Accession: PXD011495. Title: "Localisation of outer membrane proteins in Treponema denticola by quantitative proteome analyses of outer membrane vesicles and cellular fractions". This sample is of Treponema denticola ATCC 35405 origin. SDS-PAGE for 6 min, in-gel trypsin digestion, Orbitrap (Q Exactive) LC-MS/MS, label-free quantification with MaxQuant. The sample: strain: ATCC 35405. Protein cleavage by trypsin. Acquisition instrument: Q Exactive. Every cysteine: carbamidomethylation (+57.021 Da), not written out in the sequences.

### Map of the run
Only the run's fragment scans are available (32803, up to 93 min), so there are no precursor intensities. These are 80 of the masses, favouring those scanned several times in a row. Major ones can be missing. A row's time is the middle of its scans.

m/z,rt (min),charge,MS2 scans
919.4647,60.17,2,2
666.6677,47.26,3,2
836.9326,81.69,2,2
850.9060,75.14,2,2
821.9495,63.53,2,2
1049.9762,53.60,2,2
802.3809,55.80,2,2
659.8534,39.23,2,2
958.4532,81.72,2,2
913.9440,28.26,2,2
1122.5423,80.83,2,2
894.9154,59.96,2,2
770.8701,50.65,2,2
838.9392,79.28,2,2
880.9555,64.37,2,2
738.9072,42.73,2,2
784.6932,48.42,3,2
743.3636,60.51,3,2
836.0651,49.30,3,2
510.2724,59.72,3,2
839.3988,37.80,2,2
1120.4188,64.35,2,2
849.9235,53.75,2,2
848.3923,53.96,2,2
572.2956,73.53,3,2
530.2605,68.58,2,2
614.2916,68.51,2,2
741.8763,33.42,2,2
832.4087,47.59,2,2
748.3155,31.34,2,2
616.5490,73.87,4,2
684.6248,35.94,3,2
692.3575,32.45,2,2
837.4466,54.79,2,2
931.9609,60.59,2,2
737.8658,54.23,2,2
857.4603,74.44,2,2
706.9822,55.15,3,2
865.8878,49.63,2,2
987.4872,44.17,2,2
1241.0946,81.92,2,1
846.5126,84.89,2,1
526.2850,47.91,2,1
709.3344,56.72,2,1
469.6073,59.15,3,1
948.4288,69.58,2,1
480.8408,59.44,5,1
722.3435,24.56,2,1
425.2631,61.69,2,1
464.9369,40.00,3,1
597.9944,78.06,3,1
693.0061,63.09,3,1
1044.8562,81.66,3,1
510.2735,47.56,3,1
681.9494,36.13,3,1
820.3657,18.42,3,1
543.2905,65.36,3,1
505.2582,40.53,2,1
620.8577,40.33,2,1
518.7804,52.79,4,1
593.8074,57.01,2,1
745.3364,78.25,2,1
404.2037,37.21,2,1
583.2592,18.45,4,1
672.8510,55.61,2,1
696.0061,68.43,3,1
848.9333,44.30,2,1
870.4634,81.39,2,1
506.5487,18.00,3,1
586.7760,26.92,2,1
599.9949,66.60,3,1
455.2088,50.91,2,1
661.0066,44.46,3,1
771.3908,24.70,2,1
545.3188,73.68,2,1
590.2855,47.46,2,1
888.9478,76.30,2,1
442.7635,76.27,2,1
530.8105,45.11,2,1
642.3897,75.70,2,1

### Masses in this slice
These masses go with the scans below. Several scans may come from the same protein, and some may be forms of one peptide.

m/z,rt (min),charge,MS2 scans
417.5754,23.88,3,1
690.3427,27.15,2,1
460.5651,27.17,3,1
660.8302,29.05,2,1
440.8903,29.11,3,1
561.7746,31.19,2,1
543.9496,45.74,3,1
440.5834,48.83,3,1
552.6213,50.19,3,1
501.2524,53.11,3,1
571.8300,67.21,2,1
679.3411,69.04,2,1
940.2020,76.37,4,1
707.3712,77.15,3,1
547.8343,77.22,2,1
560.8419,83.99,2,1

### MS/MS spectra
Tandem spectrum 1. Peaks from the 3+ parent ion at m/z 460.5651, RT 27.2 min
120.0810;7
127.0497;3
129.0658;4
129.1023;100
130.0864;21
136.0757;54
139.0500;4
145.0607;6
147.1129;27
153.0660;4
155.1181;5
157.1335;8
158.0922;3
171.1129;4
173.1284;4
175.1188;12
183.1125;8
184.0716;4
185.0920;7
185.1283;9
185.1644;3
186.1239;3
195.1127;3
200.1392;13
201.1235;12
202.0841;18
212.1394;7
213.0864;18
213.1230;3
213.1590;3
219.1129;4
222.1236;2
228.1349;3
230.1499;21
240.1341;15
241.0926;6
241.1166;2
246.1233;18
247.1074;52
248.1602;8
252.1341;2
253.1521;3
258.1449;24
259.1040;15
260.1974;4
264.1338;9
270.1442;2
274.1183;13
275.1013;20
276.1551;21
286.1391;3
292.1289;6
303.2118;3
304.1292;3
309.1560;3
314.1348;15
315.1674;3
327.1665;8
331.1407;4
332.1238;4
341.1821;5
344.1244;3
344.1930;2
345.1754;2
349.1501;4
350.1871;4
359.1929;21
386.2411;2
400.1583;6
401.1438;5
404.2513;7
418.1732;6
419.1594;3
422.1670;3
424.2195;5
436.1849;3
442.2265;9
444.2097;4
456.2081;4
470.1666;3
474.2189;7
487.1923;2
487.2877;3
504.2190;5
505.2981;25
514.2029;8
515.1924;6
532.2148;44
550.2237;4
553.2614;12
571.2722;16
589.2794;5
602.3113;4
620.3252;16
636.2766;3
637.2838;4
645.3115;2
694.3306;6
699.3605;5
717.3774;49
Leading candidate: QYGSNLPDTKEK (very high, 99%)
Protein: VWFA domain-containing protein (TDE_2694, Q73J82)
Identified fragments: y1 (147.1129); y2 (276.1551); y3 (404.2513); y4 (505.2981); y4^2 (253.1521); y5 (620.3252); y6 (717.3774); y6^2 (359.1929); b2 (292.1289); b3 (349.1501); b4 (436.1849); b5 (550.2237); y1-18 (129.1023); y1-17 (130.0864); y2-18 (258.1449); y3-18 (386.2411); y4-18 (487.2877); y5-18 (602.3113); y6-18 (699.3605); y6-18^2 (350.1871); b2-18 (274.1183); b2-17 (275.1013); b3-18 (331.1407); b3-17 (332.1238); b4-18 (418.1732); b4-17 (419.1594); b5-18 (532.2148); a2 (264.1338); internal GS-18 (127.0497); internal GS (145.0607); internal SN-18 (184.0716); internal PD-28 (185.0920); internal NL-28 (200.1392); internal SN (202.0841); internal TK-18 (212.1394); internal PD (213.0864); internal NL (228.1349); internal TK (230.1499); internal GSN-18 (241.0926); internal GSN (259.1040); internal PDT (314.1348); internal SNL (315.1674); internal DTK-18 (327.1665); internal DTK (345.1754); internal YGSN (422.1670); internal PDTK (442.2265); internal DTKE (474.2189); internal PDTKE (571.2722); Imm-Y (136.0757)

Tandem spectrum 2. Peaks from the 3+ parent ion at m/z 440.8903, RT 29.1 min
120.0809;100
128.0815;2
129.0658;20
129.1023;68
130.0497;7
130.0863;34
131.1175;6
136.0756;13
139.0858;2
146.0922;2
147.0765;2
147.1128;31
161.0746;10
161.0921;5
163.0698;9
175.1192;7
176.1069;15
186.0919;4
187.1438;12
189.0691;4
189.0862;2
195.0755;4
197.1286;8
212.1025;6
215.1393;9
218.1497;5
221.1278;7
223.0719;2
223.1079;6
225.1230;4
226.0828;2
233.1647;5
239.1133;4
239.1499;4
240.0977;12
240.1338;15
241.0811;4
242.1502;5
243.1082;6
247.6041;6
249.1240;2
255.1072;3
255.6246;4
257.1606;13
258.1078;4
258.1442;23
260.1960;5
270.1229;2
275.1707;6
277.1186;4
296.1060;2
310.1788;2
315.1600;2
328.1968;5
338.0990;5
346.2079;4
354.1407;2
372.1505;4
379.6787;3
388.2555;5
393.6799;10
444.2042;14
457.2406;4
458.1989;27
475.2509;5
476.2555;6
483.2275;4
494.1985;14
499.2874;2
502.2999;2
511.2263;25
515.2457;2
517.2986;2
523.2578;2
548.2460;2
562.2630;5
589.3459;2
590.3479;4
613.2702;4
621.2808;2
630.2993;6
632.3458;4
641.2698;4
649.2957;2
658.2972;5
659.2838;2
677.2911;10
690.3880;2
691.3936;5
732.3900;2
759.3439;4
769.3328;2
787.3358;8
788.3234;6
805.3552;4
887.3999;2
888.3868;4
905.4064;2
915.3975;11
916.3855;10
Leading candidate: QQDRFEEIQK (very high, 99%)
Protein: Serine protease (TDE_1728, Q73LY4)
Identified fragments: y1 (147.1128); y2 (275.1707); y3 (388.2555); y4 (517.2986); b3 (372.1505); y1-18 (129.1023); y1-17 (130.0863); y2-18 (257.1606); y2-17 (258.1442); y4-18 (499.2874); y5-17^2 (315.1600); b2-18 (239.1133); b2-17 (240.0977); b3-18 (354.1407); b4-17 (511.2263); b4-18^2 (255.6246); b5-17 (658.2972); b6-17 (787.3358); b6-18^2 (393.6799); b7-18 (915.3975); b7-17 (916.3855); b7-18^2 (458.1989); internal IQ (242.1502); internal FE-28 (249.1240); internal FE (277.1186); internal DRFE (548.2460); internal RFEE (562.2630); Imm-F (120.0809)

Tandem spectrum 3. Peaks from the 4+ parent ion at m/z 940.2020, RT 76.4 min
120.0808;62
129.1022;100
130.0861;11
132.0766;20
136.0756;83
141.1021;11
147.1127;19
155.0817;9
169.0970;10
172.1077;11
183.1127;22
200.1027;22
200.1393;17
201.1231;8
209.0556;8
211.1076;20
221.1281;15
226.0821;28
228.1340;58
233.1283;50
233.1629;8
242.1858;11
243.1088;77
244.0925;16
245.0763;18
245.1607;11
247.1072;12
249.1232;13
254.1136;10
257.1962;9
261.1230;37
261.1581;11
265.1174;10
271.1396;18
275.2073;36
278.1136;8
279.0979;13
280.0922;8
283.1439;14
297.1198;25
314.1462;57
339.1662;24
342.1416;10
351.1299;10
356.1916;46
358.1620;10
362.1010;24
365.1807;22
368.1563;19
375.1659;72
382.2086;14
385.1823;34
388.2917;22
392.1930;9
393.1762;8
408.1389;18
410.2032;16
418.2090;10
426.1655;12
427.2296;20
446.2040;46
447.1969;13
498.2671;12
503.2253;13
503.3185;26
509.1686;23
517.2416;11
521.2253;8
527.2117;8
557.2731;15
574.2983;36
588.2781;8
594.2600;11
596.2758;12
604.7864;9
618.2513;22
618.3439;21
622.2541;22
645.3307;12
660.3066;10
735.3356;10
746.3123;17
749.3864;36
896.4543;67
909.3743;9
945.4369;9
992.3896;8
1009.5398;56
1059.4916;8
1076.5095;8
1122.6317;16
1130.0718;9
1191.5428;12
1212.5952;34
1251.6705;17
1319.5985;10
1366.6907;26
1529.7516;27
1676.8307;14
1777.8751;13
Leading candidate: INQAAPYNAKPYNQDQYTFYDEILFMDDIKK via the M+1 peak (moderate, 75%); alternatively INQAAPYN[+0.9840]AKPYNQDQYTFYDEILFMDDIKK (very low, 10%); alternatively INQAAPYNAKPYN[+0.9840]QDQYTFYDEILFMDDIKK (very low, 10%)
A deamidated peptide is hard to tell from a heavier isotope of the unmodified one.
Protein: Serine protease (TDE_1728, Q73LY4)
Identified fragments, taking the likeliest candidate: y1 (147.1127); y2 (275.2073); y3 (388.2917); y4 (503.3185); y5 (618.3439); y6 (749.3864); y7 (896.4543); y8 (1009.5398); y9 (1122.6317); y10 (1251.6705); y11 (1366.6907); y12 (1529.7516); y13 (1676.8307); y14 (1777.8751); b2 (228.1340); b3 (356.1916); b4 (427.2296); b5 (498.2671); y1-18 (129.1022); y1-17 (130.0861); y2-18 (257.1962); b2-17 (211.1076); b3-17 (339.1662); b4-17 (410.2032); a2 (200.1393); internal QAA (271.1396); internal NQA (314.1462); internal DEI (358.1620); internal MDD (362.1010); internal PYN (375.1659); internal NQAA (385.1823); internal QYT (393.1762); internal YDE (408.1389); internal FYD (426.1655); internal APYN (446.2040); internal PYNQ (503.2253); internal FMDD (509.1686); internal YDEI (521.2253); internal TFYD (527.2117); internal PYNAK (574.2983); internal PYNQD (618.2513); internal PYNQDQ (746.3123); Imm-F (120.0808); Imm-Y (136.0756)

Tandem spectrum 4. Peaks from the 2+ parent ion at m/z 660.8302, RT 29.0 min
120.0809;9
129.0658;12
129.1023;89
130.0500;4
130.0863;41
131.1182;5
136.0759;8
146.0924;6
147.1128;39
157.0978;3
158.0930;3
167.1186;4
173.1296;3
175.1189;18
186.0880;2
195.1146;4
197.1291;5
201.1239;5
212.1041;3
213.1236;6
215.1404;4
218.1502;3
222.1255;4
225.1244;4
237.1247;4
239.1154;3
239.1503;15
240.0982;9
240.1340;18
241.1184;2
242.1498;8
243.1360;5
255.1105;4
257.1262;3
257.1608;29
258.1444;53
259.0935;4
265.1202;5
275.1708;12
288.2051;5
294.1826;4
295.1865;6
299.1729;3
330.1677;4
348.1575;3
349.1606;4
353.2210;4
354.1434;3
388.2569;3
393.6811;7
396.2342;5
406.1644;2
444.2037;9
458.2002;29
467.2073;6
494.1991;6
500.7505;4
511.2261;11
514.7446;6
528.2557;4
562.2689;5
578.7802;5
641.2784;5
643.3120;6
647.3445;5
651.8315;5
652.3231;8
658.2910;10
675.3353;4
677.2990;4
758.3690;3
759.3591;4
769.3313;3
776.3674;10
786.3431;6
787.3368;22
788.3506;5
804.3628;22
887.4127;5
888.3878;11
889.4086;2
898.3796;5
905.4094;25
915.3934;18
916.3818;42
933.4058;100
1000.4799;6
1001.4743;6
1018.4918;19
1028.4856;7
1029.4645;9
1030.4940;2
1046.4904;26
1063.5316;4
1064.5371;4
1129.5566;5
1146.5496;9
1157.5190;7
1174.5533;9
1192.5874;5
Same neutral mass as scan 2, at another charge and at about the same time. Shared peaks include that scan's y1, y2 and y3.
Leading candidate: QQDRFEEIQK (very high, 99%)
Protein: Serine protease (TDE_1728, Q73LY4)
Identified fragments: y1 (147.1128); y2 (275.1708); y3 (388.2569); y8 (1064.5371); y9 (1192.5874); b2 (257.1262); b4 (528.2557); b6 (804.3628); b7 (933.4058); b7^2 (467.2073); b8 (1046.4904); b9 (1174.5533); y1-18 (129.1023); y1-17 (130.0863); y2-18 (257.1608); y2-17 (258.1444); b2-18 (239.1154); b2-17 (240.0982); b3-18 (354.1434); b4-17 (511.2261); b5-17 (658.2910); b6-17 (787.3368); b6-18^2 (393.6811); b7-18 (915.3934); b7-17 (916.3818); b7-18^2 (458.2002); b8-18 (1028.4856); b8-17 (1029.4645); b8-18^2 (514.7446); b9-17 (1157.5190); a6 (776.3674); a7 (905.4094); a8 (1018.4918); a9 (1146.5496); prec-18^2 (651.8315); prec-17^2 (652.3231); internal EI-28 (215.1404); internal EI-18 (225.1244); internal IQ (242.1498); internal EI (243.1360); internal EE (259.0935); Imm-F (120.0809)

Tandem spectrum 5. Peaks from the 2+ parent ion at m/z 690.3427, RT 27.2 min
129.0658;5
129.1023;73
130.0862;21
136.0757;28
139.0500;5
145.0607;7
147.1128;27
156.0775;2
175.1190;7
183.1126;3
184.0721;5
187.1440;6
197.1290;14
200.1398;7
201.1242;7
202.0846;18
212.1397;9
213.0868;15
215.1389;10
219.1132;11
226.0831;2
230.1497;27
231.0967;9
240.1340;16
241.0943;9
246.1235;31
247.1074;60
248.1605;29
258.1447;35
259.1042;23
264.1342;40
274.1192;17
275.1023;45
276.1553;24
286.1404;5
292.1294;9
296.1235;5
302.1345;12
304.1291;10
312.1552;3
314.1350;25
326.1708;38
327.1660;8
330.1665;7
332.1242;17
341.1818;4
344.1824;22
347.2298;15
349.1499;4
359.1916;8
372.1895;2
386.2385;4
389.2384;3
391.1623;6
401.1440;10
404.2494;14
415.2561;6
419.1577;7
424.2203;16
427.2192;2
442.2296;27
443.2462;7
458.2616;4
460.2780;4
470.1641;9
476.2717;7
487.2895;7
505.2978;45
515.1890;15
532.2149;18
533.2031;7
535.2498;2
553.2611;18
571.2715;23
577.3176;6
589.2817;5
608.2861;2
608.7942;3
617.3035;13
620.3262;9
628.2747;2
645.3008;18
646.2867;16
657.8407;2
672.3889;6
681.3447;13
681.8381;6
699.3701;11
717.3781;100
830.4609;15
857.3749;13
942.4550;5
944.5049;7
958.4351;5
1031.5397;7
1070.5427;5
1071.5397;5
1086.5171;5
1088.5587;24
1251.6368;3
Same neutral mass as scan 1, in a different charge state and at about the same time. Recurring here: scan 1's b3, y1, y2, y3, y4, y5, y6 and y6^2.
Leading candidate: QYGSNLPDTKEK (very high, 99%)
Protein: VWFA domain-containing protein (TDE_2694, Q73J82)
Identified fragments: y1 (147.1128); y2 (276.1553); y3 (404.2494); y4 (505.2978); y5 (620.3262); y6 (717.3781); y6^2 (359.1916); y7 (830.4609); y8 (944.5049); y9 (1031.5397); y10 (1088.5587); b2 (292.1294); b3 (349.1499); y1-18 (129.1023); y1-17 (130.0862); y2-18 (258.1447); y3-18 (386.2385); y4-18 (487.2895); y6-18 (699.3701); y10-18 (1070.5427); y10-17 (1071.5397); y11-18^2 (617.3035); b2-18 (274.1192); b2-17 (275.1023); b3-17 (332.1242); b4-17 (419.1577); b5-18 (532.2149); b5-17 (533.2031); b6-18 (645.3008); b6-17 (646.2867); b8-18 (857.3749); b9-18 (958.4351); b10-18 (1086.5171); b11-18^2 (608.2861); a2 (264.1342); prec-18^2 (681.3447); internal GS (145.0607); internal TK-18 (212.1397); internal PD (213.0868); internal TK (230.1497); internal GSN-18 (241.0943); internal GSN (259.1042); internal PDT-18 (296.1235); internal PDT (314.1350); internal LPD (326.1708); internal GSNL (372.1895); internal LPDT (427.2192); internal PDTK (442.2296); internal PDTKE (571.2715); Imm-Y (136.0757)

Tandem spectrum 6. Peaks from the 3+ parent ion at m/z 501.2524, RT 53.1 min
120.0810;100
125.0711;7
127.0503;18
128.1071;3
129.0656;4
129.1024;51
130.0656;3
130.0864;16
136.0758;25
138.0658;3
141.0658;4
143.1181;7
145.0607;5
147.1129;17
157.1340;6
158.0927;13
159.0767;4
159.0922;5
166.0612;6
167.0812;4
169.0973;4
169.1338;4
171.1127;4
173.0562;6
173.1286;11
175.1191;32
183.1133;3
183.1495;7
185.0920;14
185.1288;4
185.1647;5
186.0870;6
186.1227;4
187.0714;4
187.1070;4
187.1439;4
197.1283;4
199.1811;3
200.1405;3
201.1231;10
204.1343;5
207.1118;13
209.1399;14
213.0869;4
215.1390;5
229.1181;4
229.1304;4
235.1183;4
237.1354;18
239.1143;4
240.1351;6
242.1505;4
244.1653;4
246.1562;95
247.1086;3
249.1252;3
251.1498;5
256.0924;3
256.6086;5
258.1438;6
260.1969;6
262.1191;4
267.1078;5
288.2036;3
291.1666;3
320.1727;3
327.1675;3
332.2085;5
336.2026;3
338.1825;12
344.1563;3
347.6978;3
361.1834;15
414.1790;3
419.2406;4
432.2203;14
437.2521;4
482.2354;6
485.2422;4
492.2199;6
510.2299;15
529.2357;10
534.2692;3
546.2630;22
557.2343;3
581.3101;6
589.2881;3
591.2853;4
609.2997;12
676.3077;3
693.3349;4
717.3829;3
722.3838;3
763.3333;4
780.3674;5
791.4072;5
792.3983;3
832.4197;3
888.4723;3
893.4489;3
Leading candidate: GDTVHVLSFNADAR (very high, 99%)
Protein: VWFA domain-containing protein (TDE_2694, Q73J82)
Identified fragments: y1 (175.1191); y2 (246.1562); y3 (361.1834); y4 (432.2203); y5 (546.2630); y6 (693.3349); y7 (780.3674); y8 (893.4489); b2 (173.0562); b5 (510.2299); b6 (609.2997); b7 (722.3838); y1-17 (158.0927); y2-17 (229.1304); y3-17 (344.1563); y5-17 (529.2357); y6-17 (676.3077); y7-17 (763.3333); b3-18 (256.0924); b5-18 (492.2199); b6-18 (591.2853); b8-18 (791.4072); a2 (145.0607); a5 (482.2354); internal AD-28 (159.0767); internal TV-28 (173.1286); internal TV-18 (183.1133); internal NA (186.0870); internal AD (187.0714); internal TV (201.1231); internal VH-28 (209.1399); internal VH (237.1354); internal FN (262.1191); internal TVH-18 (320.1727); internal VHV (336.2026); internal TVH (338.1825); internal TVHV (437.2521); Imm-F (120.0810)

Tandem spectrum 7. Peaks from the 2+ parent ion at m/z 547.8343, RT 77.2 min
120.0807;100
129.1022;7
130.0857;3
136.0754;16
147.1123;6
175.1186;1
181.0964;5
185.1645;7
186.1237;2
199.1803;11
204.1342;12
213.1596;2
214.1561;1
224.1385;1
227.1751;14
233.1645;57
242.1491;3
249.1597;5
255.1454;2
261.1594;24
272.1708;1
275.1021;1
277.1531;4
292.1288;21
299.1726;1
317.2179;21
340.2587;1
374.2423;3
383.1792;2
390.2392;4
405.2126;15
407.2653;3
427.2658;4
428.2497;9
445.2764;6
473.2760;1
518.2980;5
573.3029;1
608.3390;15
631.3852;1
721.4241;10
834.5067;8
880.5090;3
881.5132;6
Leading candidate: FLLLYQLGK (very high, 99%)
Protein: VWFA domain-containing protein (TDE_2694, Q73J82)
Identified fragments: y1 (147.1123); y2 (204.1342); y3 (317.2179); y4 (445.2764); y5 (608.3390); y6 (721.4241); y7 (834.5067); b2 (261.1594); b3 (374.2423); y1-18 (129.1022); y1-17 (130.0857); y2-18 (186.1237); y4-18 (427.2658); y4-17 (428.2497); a2 (233.1645); internal LL-28 (199.1803); internal QL-28 (214.1561); internal LL (227.1751); internal QL (242.1491); internal LY-28 (249.1597); internal LY (277.1531); internal YQ (292.1288); internal QLG (299.1726); internal LLL (340.2587); internal LLY (390.2392); internal LYQ (405.2126); internal LLYQ (518.2980); Imm-F (120.0807); Imm-Y (136.0754)

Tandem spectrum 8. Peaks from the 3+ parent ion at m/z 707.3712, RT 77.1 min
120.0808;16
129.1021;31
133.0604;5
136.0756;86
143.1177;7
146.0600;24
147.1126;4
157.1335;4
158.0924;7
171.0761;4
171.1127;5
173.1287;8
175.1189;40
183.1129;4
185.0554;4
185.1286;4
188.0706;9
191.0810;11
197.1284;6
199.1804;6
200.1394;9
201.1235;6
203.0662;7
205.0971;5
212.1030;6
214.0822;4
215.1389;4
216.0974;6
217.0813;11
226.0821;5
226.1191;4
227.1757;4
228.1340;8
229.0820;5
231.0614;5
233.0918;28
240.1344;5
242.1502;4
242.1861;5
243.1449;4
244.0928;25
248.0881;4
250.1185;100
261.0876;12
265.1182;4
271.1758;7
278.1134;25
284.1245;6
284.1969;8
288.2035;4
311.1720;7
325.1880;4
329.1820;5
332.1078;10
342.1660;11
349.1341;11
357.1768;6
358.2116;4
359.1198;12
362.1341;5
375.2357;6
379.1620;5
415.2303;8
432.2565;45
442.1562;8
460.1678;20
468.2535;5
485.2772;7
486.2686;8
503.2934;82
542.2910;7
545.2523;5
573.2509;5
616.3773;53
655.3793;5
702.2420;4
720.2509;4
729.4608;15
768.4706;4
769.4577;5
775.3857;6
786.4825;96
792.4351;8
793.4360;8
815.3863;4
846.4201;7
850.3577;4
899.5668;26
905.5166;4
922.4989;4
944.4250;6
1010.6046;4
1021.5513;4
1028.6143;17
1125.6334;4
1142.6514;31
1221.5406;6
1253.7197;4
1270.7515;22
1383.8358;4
Leading candidate: NYTDDQIKNEIGLLAGSIR (very high, 99%)
Protein: VWFA domain-containing protein (TDE_2694, Q73J82)
Identified fragments: y1 (175.1189); y2 (288.2035); y3 (375.2357); y4 (432.2565); y5 (503.2934); y6 (616.3773); y7 (729.4608); y8 (786.4825); y9 (899.5668); y10 (1028.6143); y11 (1142.6514); y12 (1270.7515); y13 (1383.8358); b2 (278.1134); b3 (379.1620); b7 (850.3577); b10 (1221.5406); y1-17 (158.0924); y2-17 (271.1758); y3-17 (358.2116); y4-17 (415.2303); y5-17 (486.2686); y5-18^2 (243.1449); y8-18 (768.4706); y8-17 (769.4577); y10-18 (1010.6046); y11-17 (1125.6334); y12-17 (1253.7197); b2-17 (261.0876); b3-17 (362.1341); b6-17 (720.2509); a2 (250.1185); internal IG-28 (143.1177); internal LA-28 (157.1335); internal IG (171.1127); internal SI-28 (173.1287); internal SI-18 (183.1129); internal LA (185.1286); internal LL-28 (199.1804); internal SI (201.1235); internal DD-28 (203.0662); internal AGS (216.0974); internal TD (217.0813); internal LL (227.1757); internal DD (231.0614); internal QI (242.1502); internal IK (242.1861); internal DQ (244.0928); internal YT (265.1182); internal IGL (284.1969); internal LAGS (329.1820); internal TDD (332.1078); internal DQI (357.1768); internal DDQ (359.1198); internal TDDQ (460.1678); Imm-Y (136.0756)

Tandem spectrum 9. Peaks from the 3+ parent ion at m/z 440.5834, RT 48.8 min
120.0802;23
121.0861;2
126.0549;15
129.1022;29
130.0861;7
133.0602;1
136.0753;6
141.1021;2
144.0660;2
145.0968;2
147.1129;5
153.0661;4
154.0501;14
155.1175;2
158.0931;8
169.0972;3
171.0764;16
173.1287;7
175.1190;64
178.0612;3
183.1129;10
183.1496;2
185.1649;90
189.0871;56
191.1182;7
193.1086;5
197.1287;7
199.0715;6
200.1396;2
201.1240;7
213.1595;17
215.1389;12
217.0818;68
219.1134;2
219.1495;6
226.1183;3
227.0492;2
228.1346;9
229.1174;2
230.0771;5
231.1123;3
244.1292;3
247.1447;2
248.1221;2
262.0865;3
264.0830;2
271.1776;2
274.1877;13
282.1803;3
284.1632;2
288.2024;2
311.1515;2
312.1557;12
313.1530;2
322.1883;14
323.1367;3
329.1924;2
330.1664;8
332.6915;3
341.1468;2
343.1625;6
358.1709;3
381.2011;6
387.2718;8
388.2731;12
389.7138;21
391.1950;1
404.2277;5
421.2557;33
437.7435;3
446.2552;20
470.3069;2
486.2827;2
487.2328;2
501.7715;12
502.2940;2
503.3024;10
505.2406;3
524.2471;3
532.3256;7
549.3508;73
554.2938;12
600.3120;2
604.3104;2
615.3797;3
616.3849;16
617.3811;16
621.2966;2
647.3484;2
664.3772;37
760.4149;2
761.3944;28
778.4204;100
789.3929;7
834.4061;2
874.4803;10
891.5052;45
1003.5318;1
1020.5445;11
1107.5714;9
Leading candidate: VLSEINDKFVR (very high, 99%)
Protein: VWFA domain-containing protein (TDE_2694, Q73J82)
Identified fragments: y1 (175.1190); y2 (274.1877); y3 (421.2557); y4 (549.3508); y5 (664.3772); y5^2 (332.6915); y6 (778.4204); y6^2 (389.7138); y7 (891.5052); y7^2 (446.2552); y8 (1020.5445); y9 (1107.5714); y9^2 (554.2938); b2 (213.1595); y1-17 (158.0931); y3-17 (404.2277); y4-17 (532.3256); y5-17 (647.3484); y6-18 (760.4149); y6-17 (761.3944); y6-17^2 (381.2011); y7-17 (874.4803); y7-17^2 (437.7435); y8-18^2 (501.7715); b3-18 (282.1803); a2 (185.1649); internal LS-28 (173.1287); internal LS-18 (183.1129); internal SE-28 (189.0871); internal SE-18 (199.0715); internal IN-28 (200.1396); internal LS (201.1240); internal SE (217.0818); internal FV-28 (219.1495); internal IN (228.1346); internal ND (230.0771); internal DK (244.1292); internal FV (247.1447); internal LSE-18 (312.1557); internal LSE (330.1664); internal IND (343.1625); internal NDK (358.1709); internal DKF (391.1950); internal NDKF (505.2406); Imm-F (120.0802)

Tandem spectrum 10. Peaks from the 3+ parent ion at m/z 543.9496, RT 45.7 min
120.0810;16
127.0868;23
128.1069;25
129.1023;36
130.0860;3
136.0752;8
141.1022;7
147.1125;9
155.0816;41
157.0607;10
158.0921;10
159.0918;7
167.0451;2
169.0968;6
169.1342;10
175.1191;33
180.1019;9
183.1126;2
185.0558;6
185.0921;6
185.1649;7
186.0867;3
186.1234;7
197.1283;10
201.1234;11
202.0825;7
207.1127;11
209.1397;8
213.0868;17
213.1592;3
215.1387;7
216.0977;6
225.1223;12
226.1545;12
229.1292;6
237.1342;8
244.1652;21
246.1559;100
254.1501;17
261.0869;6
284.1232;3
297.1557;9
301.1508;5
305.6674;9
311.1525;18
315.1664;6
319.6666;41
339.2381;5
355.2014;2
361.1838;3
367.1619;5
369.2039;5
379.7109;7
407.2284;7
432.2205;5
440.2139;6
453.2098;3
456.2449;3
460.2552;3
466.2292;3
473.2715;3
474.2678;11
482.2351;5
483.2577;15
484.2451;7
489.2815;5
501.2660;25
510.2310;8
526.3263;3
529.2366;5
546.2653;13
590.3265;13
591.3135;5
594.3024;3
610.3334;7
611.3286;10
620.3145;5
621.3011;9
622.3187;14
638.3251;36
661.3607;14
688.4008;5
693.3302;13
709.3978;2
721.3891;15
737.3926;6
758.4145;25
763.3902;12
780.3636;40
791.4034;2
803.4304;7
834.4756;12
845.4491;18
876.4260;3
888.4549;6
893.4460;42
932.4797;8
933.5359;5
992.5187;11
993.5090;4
Compared with scan 6, the neutral mass is about 128.09 Da heavier. The peaks in common include that scan's y1, y2, y3, y4, y5, y6, y7 and y8. Moved by the same mass: scan 6's b2 to 301.1508 (b3 here), b5 to 638.3251 (b6 here), b6 to 737.3926 (b7 here).
Leading candidate: KGDTVHVLSFNADAR (very high, 99%)
Protein: VWFA domain-containing protein (TDE_2694, Q73J82)
Identified fragments: y1 (175.1191); y2 (246.1559); y3 (361.1838); y4 (432.2205); y5 (546.2653); y6 (693.3302); y7 (780.3636); y8 (893.4460); y9 (992.5187); b2 (186.1234); b3 (301.1508); b5 (501.2660); b6 (638.3251); b6^2 (319.6666); b7 (737.3926); b7^2 (369.2039); y1-17 (158.0921); y2-17 (229.1292); y5-17 (529.2366); y8-17 (876.4260); b2-17 (169.0968); b3-17 (284.1232); b5-18 (483.2577); b5-17 (484.2451); b6-18 (620.3145); b6-17 (621.3011); b6-17^2 (311.1525); b9-18^2 (460.2552); a5 (473.2715); a6 (610.3334); a7 (709.3978); internal TV-18 (183.1126); internal VL-28 (185.1649); internal NA (186.0867); internal TV (201.1234); internal VH-28 (209.1397); internal VL (213.1592); internal VH (237.1342); internal DTVH (453.2098); Imm-F (120.0810)

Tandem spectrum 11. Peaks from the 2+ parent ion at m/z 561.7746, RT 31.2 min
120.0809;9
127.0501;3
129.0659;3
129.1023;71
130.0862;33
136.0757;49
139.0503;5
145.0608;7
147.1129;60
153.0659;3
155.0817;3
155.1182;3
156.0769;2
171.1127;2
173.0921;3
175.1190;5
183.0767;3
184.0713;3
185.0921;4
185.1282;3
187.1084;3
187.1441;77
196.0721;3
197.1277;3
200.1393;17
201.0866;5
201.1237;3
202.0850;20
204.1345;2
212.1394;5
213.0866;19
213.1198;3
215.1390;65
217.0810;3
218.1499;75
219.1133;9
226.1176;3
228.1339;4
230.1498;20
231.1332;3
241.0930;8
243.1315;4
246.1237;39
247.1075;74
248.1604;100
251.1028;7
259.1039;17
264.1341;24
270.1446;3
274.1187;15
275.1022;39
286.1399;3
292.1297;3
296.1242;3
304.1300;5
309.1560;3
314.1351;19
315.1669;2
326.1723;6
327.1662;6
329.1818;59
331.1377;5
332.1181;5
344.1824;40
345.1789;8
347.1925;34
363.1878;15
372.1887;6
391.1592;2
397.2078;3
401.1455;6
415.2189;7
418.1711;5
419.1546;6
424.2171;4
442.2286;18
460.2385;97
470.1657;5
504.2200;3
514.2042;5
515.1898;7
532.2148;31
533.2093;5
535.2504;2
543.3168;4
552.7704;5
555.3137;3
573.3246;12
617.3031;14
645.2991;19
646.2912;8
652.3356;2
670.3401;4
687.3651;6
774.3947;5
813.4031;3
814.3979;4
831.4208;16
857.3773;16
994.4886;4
Relative to scan 5, this peptide measures about 257.14 Da lighter. Recurring here: scan 5's b2 and y1. Moved by the same mass: that scan's y4 to 248.1604 (y2 here), y5 to 363.1878 (y3 here), y6 to 460.2385 (y4 here), y7 to 573.3246 (y5 here), y8 to 687.3651 (y6 here).
Leading candidate: QYGSNLPDTK (very high, 99%)
Protein: VWFA domain-containing protein (TDE_2694, Q73J82)
Identified fragments: y1 (147.1129); y2 (248.1604); y3 (363.1878); y4 (460.2385); y5 (573.3246); y6 (687.3651); y6^2 (344.1824); y7 (774.3947); y8 (831.4208); y9 (994.4886); b2 (292.1297); y1-18 (129.1023); y1-17 (130.0862); y2-18 (230.1498); y2-17 (231.1332); y3-18 (345.1789); y4-18 (442.2286); y5-18 (555.3137); y6-17 (670.3401); y8-18 (813.4031); y8-17 (814.3979); b2-18 (274.1187); b2-17 (275.1022); b3-18 (331.1377); b4-18 (418.1711); b4-17 (419.1546); b5-18 (532.2148); b6-18 (645.2991); b6-17 (646.2912); b8-18 (857.3773); a2 (264.1341); prec-18^2 (552.7704); internal GS-18 (127.0501); internal GS (145.0608); internal PD-28 (185.0921); internal NL-28 (200.1393); internal PD (213.0866); internal DT (217.0810); internal NL (228.1339); internal GSN-18 (241.0930); internal GSN (259.1039); internal PDT-18 (296.1242); internal PDT (314.1351); internal SNL (315.1669); internal LPD (326.1723); internal GSNL (372.1887); Imm-Y (136.0757)

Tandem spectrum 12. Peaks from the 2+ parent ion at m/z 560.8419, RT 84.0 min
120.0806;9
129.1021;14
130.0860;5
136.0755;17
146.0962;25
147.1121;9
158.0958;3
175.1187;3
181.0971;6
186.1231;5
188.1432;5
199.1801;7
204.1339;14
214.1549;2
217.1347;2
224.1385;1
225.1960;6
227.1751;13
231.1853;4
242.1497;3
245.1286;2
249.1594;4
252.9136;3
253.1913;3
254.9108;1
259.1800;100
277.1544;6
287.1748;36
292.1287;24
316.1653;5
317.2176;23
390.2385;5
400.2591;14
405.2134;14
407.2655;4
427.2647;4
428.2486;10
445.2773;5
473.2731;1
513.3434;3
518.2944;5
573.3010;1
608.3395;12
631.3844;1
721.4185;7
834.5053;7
Against scan 7, this peptide measures about 26.02 Da heavier. The peaks in common include scan 7's y1, y2, y3, y4, y5, y6 and y7. Moved by the same mass: that scan's b2 to 287.1748, b3 to 400.2591.
Leading candidate: [+26.0157]-FLLLYQLGK (high, 85%)
Protein: VWFA domain-containing protein (TDE_2694, Q73J82)
Identified fragments: y1 (147.1121); y2 (204.1339); y3 (317.2176); y4 (445.2773); y5 (608.3395); y6 (721.4185); y7 (834.5053); b2 (287.1748); b3 (400.2591); b4 (513.3434); y1-18 (129.1021); y1-17 (130.0860); y2-18 (186.1231); y4-18 (427.2647); y4-17 (428.2486); a1 (146.0962); a2 (259.1800); internal LL-28 (199.1801); internal QL-28 (214.1549); internal LL (227.1751); internal QL (242.1497); internal LY-28 (249.1594); internal LY (277.1544); internal YQ (292.1287); internal LLY (390.2385); internal LYQ (405.2134); internal LLYQ (518.2944); Imm-F (120.0806); Imm-Y (136.0755)

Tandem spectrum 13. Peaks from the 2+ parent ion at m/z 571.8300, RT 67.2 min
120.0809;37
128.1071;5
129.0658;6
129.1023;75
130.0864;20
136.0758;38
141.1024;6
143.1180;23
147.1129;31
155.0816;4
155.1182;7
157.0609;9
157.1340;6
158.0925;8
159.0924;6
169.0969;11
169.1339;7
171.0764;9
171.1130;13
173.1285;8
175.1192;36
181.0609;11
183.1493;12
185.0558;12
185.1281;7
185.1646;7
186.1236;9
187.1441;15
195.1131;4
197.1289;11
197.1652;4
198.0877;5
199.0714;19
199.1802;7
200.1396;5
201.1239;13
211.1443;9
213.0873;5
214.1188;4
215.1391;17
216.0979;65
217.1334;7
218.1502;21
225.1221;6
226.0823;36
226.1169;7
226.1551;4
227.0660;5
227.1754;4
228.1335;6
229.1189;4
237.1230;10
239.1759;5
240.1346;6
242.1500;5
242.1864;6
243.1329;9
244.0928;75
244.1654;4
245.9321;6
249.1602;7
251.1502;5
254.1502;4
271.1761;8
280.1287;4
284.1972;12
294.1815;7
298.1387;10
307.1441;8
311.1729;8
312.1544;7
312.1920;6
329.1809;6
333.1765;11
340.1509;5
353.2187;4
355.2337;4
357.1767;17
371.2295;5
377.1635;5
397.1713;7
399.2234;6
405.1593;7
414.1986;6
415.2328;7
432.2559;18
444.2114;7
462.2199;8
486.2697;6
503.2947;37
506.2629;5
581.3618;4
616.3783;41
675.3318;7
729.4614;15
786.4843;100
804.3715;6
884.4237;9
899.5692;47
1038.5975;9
Relative to scan 8, the neutral mass is about 977.45 Da lighter. Shared peaks include that scan's y1, y4, y5, y6, y7, y8 and y9. Moved by the same mass: that scan's b10 to 244.0928 (b2 here).
Leading candidate: NEIGLLAGSIR (very high, 99%)
Protein: VWFA domain-containing protein (TDE_2694, Q73J82)
Identified fragments: y1 (175.1192); y4 (432.2559); y5 (503.2947); y6 (616.3783); y7 (729.4614); y8 (786.4843); y9 (899.5692); b2 (244.0928); b3 (357.1767); b4 (414.1986); y1-17 (158.0925); y2-17 (271.1761); y4-17 (415.2328); y5-17 (486.2697); b2-18 (226.0823); b2-17 (227.0660); b3-17 (340.1509); b4-17 (397.1713); a2 (216.0979); a3 (329.1809); internal AG (129.0658); internal IG-28 (143.1180); internal LA-28 (157.1340); internal IG (171.1130); internal SI-28 (173.1285); internal LA (185.1281); internal LL-28 (199.1802); internal SI (201.1239); internal EI-28 (215.1391); internal EI-18 (225.1221); internal LL (227.1754); internal LAG (242.1500); internal EI (243.1329); internal IGL (284.1972); internal GLLA (355.2337)

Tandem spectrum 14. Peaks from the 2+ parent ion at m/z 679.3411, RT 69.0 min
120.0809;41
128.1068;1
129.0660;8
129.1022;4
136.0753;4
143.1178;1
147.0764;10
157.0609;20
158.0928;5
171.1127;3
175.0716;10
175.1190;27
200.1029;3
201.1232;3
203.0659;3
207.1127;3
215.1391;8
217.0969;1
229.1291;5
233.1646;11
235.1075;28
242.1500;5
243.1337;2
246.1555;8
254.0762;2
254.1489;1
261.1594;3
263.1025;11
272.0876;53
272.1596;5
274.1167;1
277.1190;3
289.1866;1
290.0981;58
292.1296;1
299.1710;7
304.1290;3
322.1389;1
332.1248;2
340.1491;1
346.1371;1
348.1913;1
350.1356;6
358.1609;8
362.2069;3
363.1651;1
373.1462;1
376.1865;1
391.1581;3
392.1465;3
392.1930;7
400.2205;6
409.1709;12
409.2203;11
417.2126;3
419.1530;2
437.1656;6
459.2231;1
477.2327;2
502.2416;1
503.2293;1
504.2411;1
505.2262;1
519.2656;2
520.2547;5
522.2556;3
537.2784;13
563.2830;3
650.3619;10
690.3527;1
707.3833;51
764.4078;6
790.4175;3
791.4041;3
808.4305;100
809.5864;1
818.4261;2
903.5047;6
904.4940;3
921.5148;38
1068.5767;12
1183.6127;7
Leading candidate: SSDFLTGLQYAR (very high, 99%)
Protein: VWFA domain-containing protein (TDE_2694, Q73J82)
Identified fragments: y1 (175.1190); y2 (246.1555); y3 (409.2203); y4 (537.2784); y5 (650.3619); y6 (707.3833); y7 (808.4305); y8 (921.5148); y9 (1068.5767); y10 (1183.6127); b2 (175.0716); b3 (290.0981); b4 (437.1656); y1-17 (158.0928); y2-17 (229.1291); y3-17 (392.1930); y4-18 (519.2656); y4-17 (520.2547); y6-17 (690.3527); y7-18 (790.4175); y7-17 (791.4041); y8-18 (903.5047); y8-17 (904.4940); b2-18 (157.0609); b3-18 (272.0876); b4-18 (419.1530); a2 (147.0764); a4 (409.1709); internal GL-28 (143.1178); internal GL (171.1127); internal SD (203.0659); internal YA-28 (207.1127); internal LT (215.1391); internal FL-28 (233.1646); internal YA (235.1075); internal LQ (242.1500); internal LTG-18 (254.1489); internal FL (261.1594); internal DF (263.1025); internal LTG (272.1596); internal QY (292.1296); internal GLQ (299.1710); internal SDF-18 (332.1248); internal SDF (350.1356); internal FLT (362.2069); internal QYA (363.1651); internal DFL (376.1865); internal TGLQ (400.2205); internal DFLT (477.2327); Imm-F (120.0809); Imm-Y (136.0753)

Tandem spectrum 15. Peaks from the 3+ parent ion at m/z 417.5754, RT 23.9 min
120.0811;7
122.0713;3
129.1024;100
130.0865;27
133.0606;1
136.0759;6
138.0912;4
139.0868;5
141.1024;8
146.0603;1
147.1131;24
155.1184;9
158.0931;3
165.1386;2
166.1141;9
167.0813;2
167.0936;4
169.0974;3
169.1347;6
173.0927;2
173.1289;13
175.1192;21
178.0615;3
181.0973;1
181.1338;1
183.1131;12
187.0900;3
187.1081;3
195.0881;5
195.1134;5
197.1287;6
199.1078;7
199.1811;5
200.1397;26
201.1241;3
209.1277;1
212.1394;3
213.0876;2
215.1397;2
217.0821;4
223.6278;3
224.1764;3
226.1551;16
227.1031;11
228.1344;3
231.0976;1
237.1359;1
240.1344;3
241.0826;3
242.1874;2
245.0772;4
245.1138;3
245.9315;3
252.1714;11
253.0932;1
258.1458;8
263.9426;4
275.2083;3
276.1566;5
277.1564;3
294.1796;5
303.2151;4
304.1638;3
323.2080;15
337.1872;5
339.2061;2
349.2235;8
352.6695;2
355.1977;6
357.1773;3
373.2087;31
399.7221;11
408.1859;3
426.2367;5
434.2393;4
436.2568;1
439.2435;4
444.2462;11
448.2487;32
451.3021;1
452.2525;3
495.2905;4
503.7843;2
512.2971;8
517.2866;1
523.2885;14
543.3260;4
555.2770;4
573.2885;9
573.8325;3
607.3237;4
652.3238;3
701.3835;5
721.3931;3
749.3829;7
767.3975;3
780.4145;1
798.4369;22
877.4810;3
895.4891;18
Leading candidate: NLKPPKEAPEK (very high, 99%)
Protein: Serine protease (TDE_1728, Q73LY4)
Identified fragments: y1 (147.1131); y2 (276.1566); y3 (373.2087); y3^2 (187.1081); y4 (444.2462); y5 (573.2885); y6 (701.3835); y7 (798.4369); y7^2 (399.7221); y8 (895.4891); y8^2 (448.2487); y9^2 (512.2971); b2 (228.1344); y1-18 (129.1024); y1-17 (130.0865); y2-18 (258.1458); y3-18 (355.1977); y4-18 (426.2367); y5-18 (555.2770); y8-18 (877.4810); y8-18^2 (439.2435); y9-17^2 (503.7843); b3-17 (339.2061); b4-17 (436.2568); a2 (200.1397); internal KPP (323.2080); internal KPPK (451.3021); internal PPKE (452.2525); internal PPKEA (523.2885)

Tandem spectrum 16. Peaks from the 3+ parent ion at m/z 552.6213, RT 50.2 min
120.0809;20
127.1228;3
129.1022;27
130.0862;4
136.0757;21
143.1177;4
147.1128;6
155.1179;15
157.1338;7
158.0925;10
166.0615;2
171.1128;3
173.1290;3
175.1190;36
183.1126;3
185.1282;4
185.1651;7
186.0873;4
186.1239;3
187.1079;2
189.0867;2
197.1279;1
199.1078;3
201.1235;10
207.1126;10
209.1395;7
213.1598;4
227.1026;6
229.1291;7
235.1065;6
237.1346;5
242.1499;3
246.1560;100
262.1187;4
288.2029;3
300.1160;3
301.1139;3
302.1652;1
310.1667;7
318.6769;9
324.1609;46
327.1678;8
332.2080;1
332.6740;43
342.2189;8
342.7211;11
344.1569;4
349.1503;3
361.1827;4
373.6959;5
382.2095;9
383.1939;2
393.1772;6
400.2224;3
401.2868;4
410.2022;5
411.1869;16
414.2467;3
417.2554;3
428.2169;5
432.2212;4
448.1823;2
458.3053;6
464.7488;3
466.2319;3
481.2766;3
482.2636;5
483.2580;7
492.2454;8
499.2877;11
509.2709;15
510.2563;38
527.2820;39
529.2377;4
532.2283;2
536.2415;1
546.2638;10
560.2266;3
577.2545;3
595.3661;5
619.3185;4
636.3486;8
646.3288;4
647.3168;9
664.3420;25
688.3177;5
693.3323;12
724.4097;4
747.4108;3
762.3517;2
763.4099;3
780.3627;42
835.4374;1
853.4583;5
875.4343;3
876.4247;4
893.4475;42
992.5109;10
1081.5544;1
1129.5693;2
Relative to scan 10, this peptide measures about 26.02 Da heavier. The peaks in common include that scan's y2, y3, y4, y5, y6, y7, y8 and y9. Moved by the same mass, divided by the ion's charge: that scan's b3 to 327.1678, b5 to 527.2820, b6 to 664.3420, b6^2 to 332.6740, b7 to 763.4099.
Leading candidate: [+26.0157]-KGDTVHVLSFNADAR (high, 85%)
Protein: VWFA domain-containing protein (TDE_2694, Q73J82)
Identified fragments: y1 (175.1190); y2 (246.1560); y3 (361.1827); y4 (432.2212); y5 (546.2638); y6 (693.3323); y7 (780.3627); y8 (893.4475); y9 (992.5109); y10 (1129.5693); b1 (155.1179); b3 (327.1678); b4 (428.2169); b5 (527.2820); b6 (664.3420); b6^2 (332.6740); b7 (763.4099); b7^2 (382.2095); b9^2 (482.2636); y1-17 (158.0925); y2-17 (229.1291); y3-17 (344.1569); y5-17 (529.2377); y7-18 (762.3517); y8-18 (875.4343); y8-17 (876.4247); b4-18 (410.2022); b4-17 (411.1869); b5-18 (509.2709); b5-17 (510.2563); b6-18 (646.3288); b6-17 (647.3168); b6-17^2 (324.1609); b7-17^2 (373.6959); a1 (127.1228); a4 (400.2224); a5 (499.2877); a6 (636.3486); internal TV-28 (173.1290); internal TV-18 (183.1126); internal VL-28 (185.1651); internal NA (186.0873); internal TV (201.1235); internal SF-28 (207.1126); internal VH-28 (209.1395); internal VL (213.1598); internal SF (235.1065); internal VH (237.1346); internal FN (262.1187); internal NAD (301.1139); internal SFN (349.1503); internal FNAD (448.1823); Imm-F (120.0809)

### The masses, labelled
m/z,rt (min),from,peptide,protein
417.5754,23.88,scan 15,NLKPPKEAPEK,Serine protease (Q73LY4)
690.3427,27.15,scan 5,QYGSNLPDTKEK,VWFA domain-containing protein (Q73J82)
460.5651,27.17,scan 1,QYGSNLPDTKEK,VWFA domain-containing protein (Q73J82)
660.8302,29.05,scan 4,QQDRFEEIQK,Serine protease (Q73LY4)
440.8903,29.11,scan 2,QQDRFEEIQK,Serine protease (Q73LY4)
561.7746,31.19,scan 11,QYGSNLPDTK,VWFA domain-containing protein (Q73J82)
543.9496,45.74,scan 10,KGDTVHVLSFNADAR,VWFA domain-containing protein (Q73J82)
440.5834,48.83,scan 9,VLSEINDKFVR,VWFA domain-containing protein (Q73J82)
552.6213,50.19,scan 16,[+26.0157]-KGDTVHVLSFNADAR,VWFA domain-containing protein (Q73J82)
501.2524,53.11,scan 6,GDTVHVLSFNADAR,VWFA domain-containing protein (Q73J82)
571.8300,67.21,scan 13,NEIGLLAGSIR,VWFA domain-containing protein (Q73J82)
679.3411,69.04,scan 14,SSDFLTGLQYAR,VWFA domain-containing protein (Q73J82)
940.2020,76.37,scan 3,INQAAPYNAKPYNQDQYTFYDEILFMDDIKK via the M+1 peak (uncertain),Serine protease (Q73LY4)
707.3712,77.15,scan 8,NYTDDQIKNEIGLLAGSIR,VWFA domain-containing protein (Q73J82)
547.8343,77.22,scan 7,FLLLYQLGK,VWFA domain-containing protein (Q73J82)
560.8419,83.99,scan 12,[+26.0157]-FLLLYQLGK,VWFA domain-containing protein (Q73J82)

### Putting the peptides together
- Scans 1, 5, 6, 7, 8, 9, 10, 11, 12, 13, 14 and 16: 9 peptides of VWFA domain-containing protein (TDE_2694, Q73J82). These scans cover residues 51-76, 96-128 and 148-166 of its 740 residues.
- Scans 2, 3, 4 and 15: 3 peptides of Serine protease (TDE_1728, Q73LY4). These scans cover residues 581-591, 600-630 and 648-657 of its 672 residues.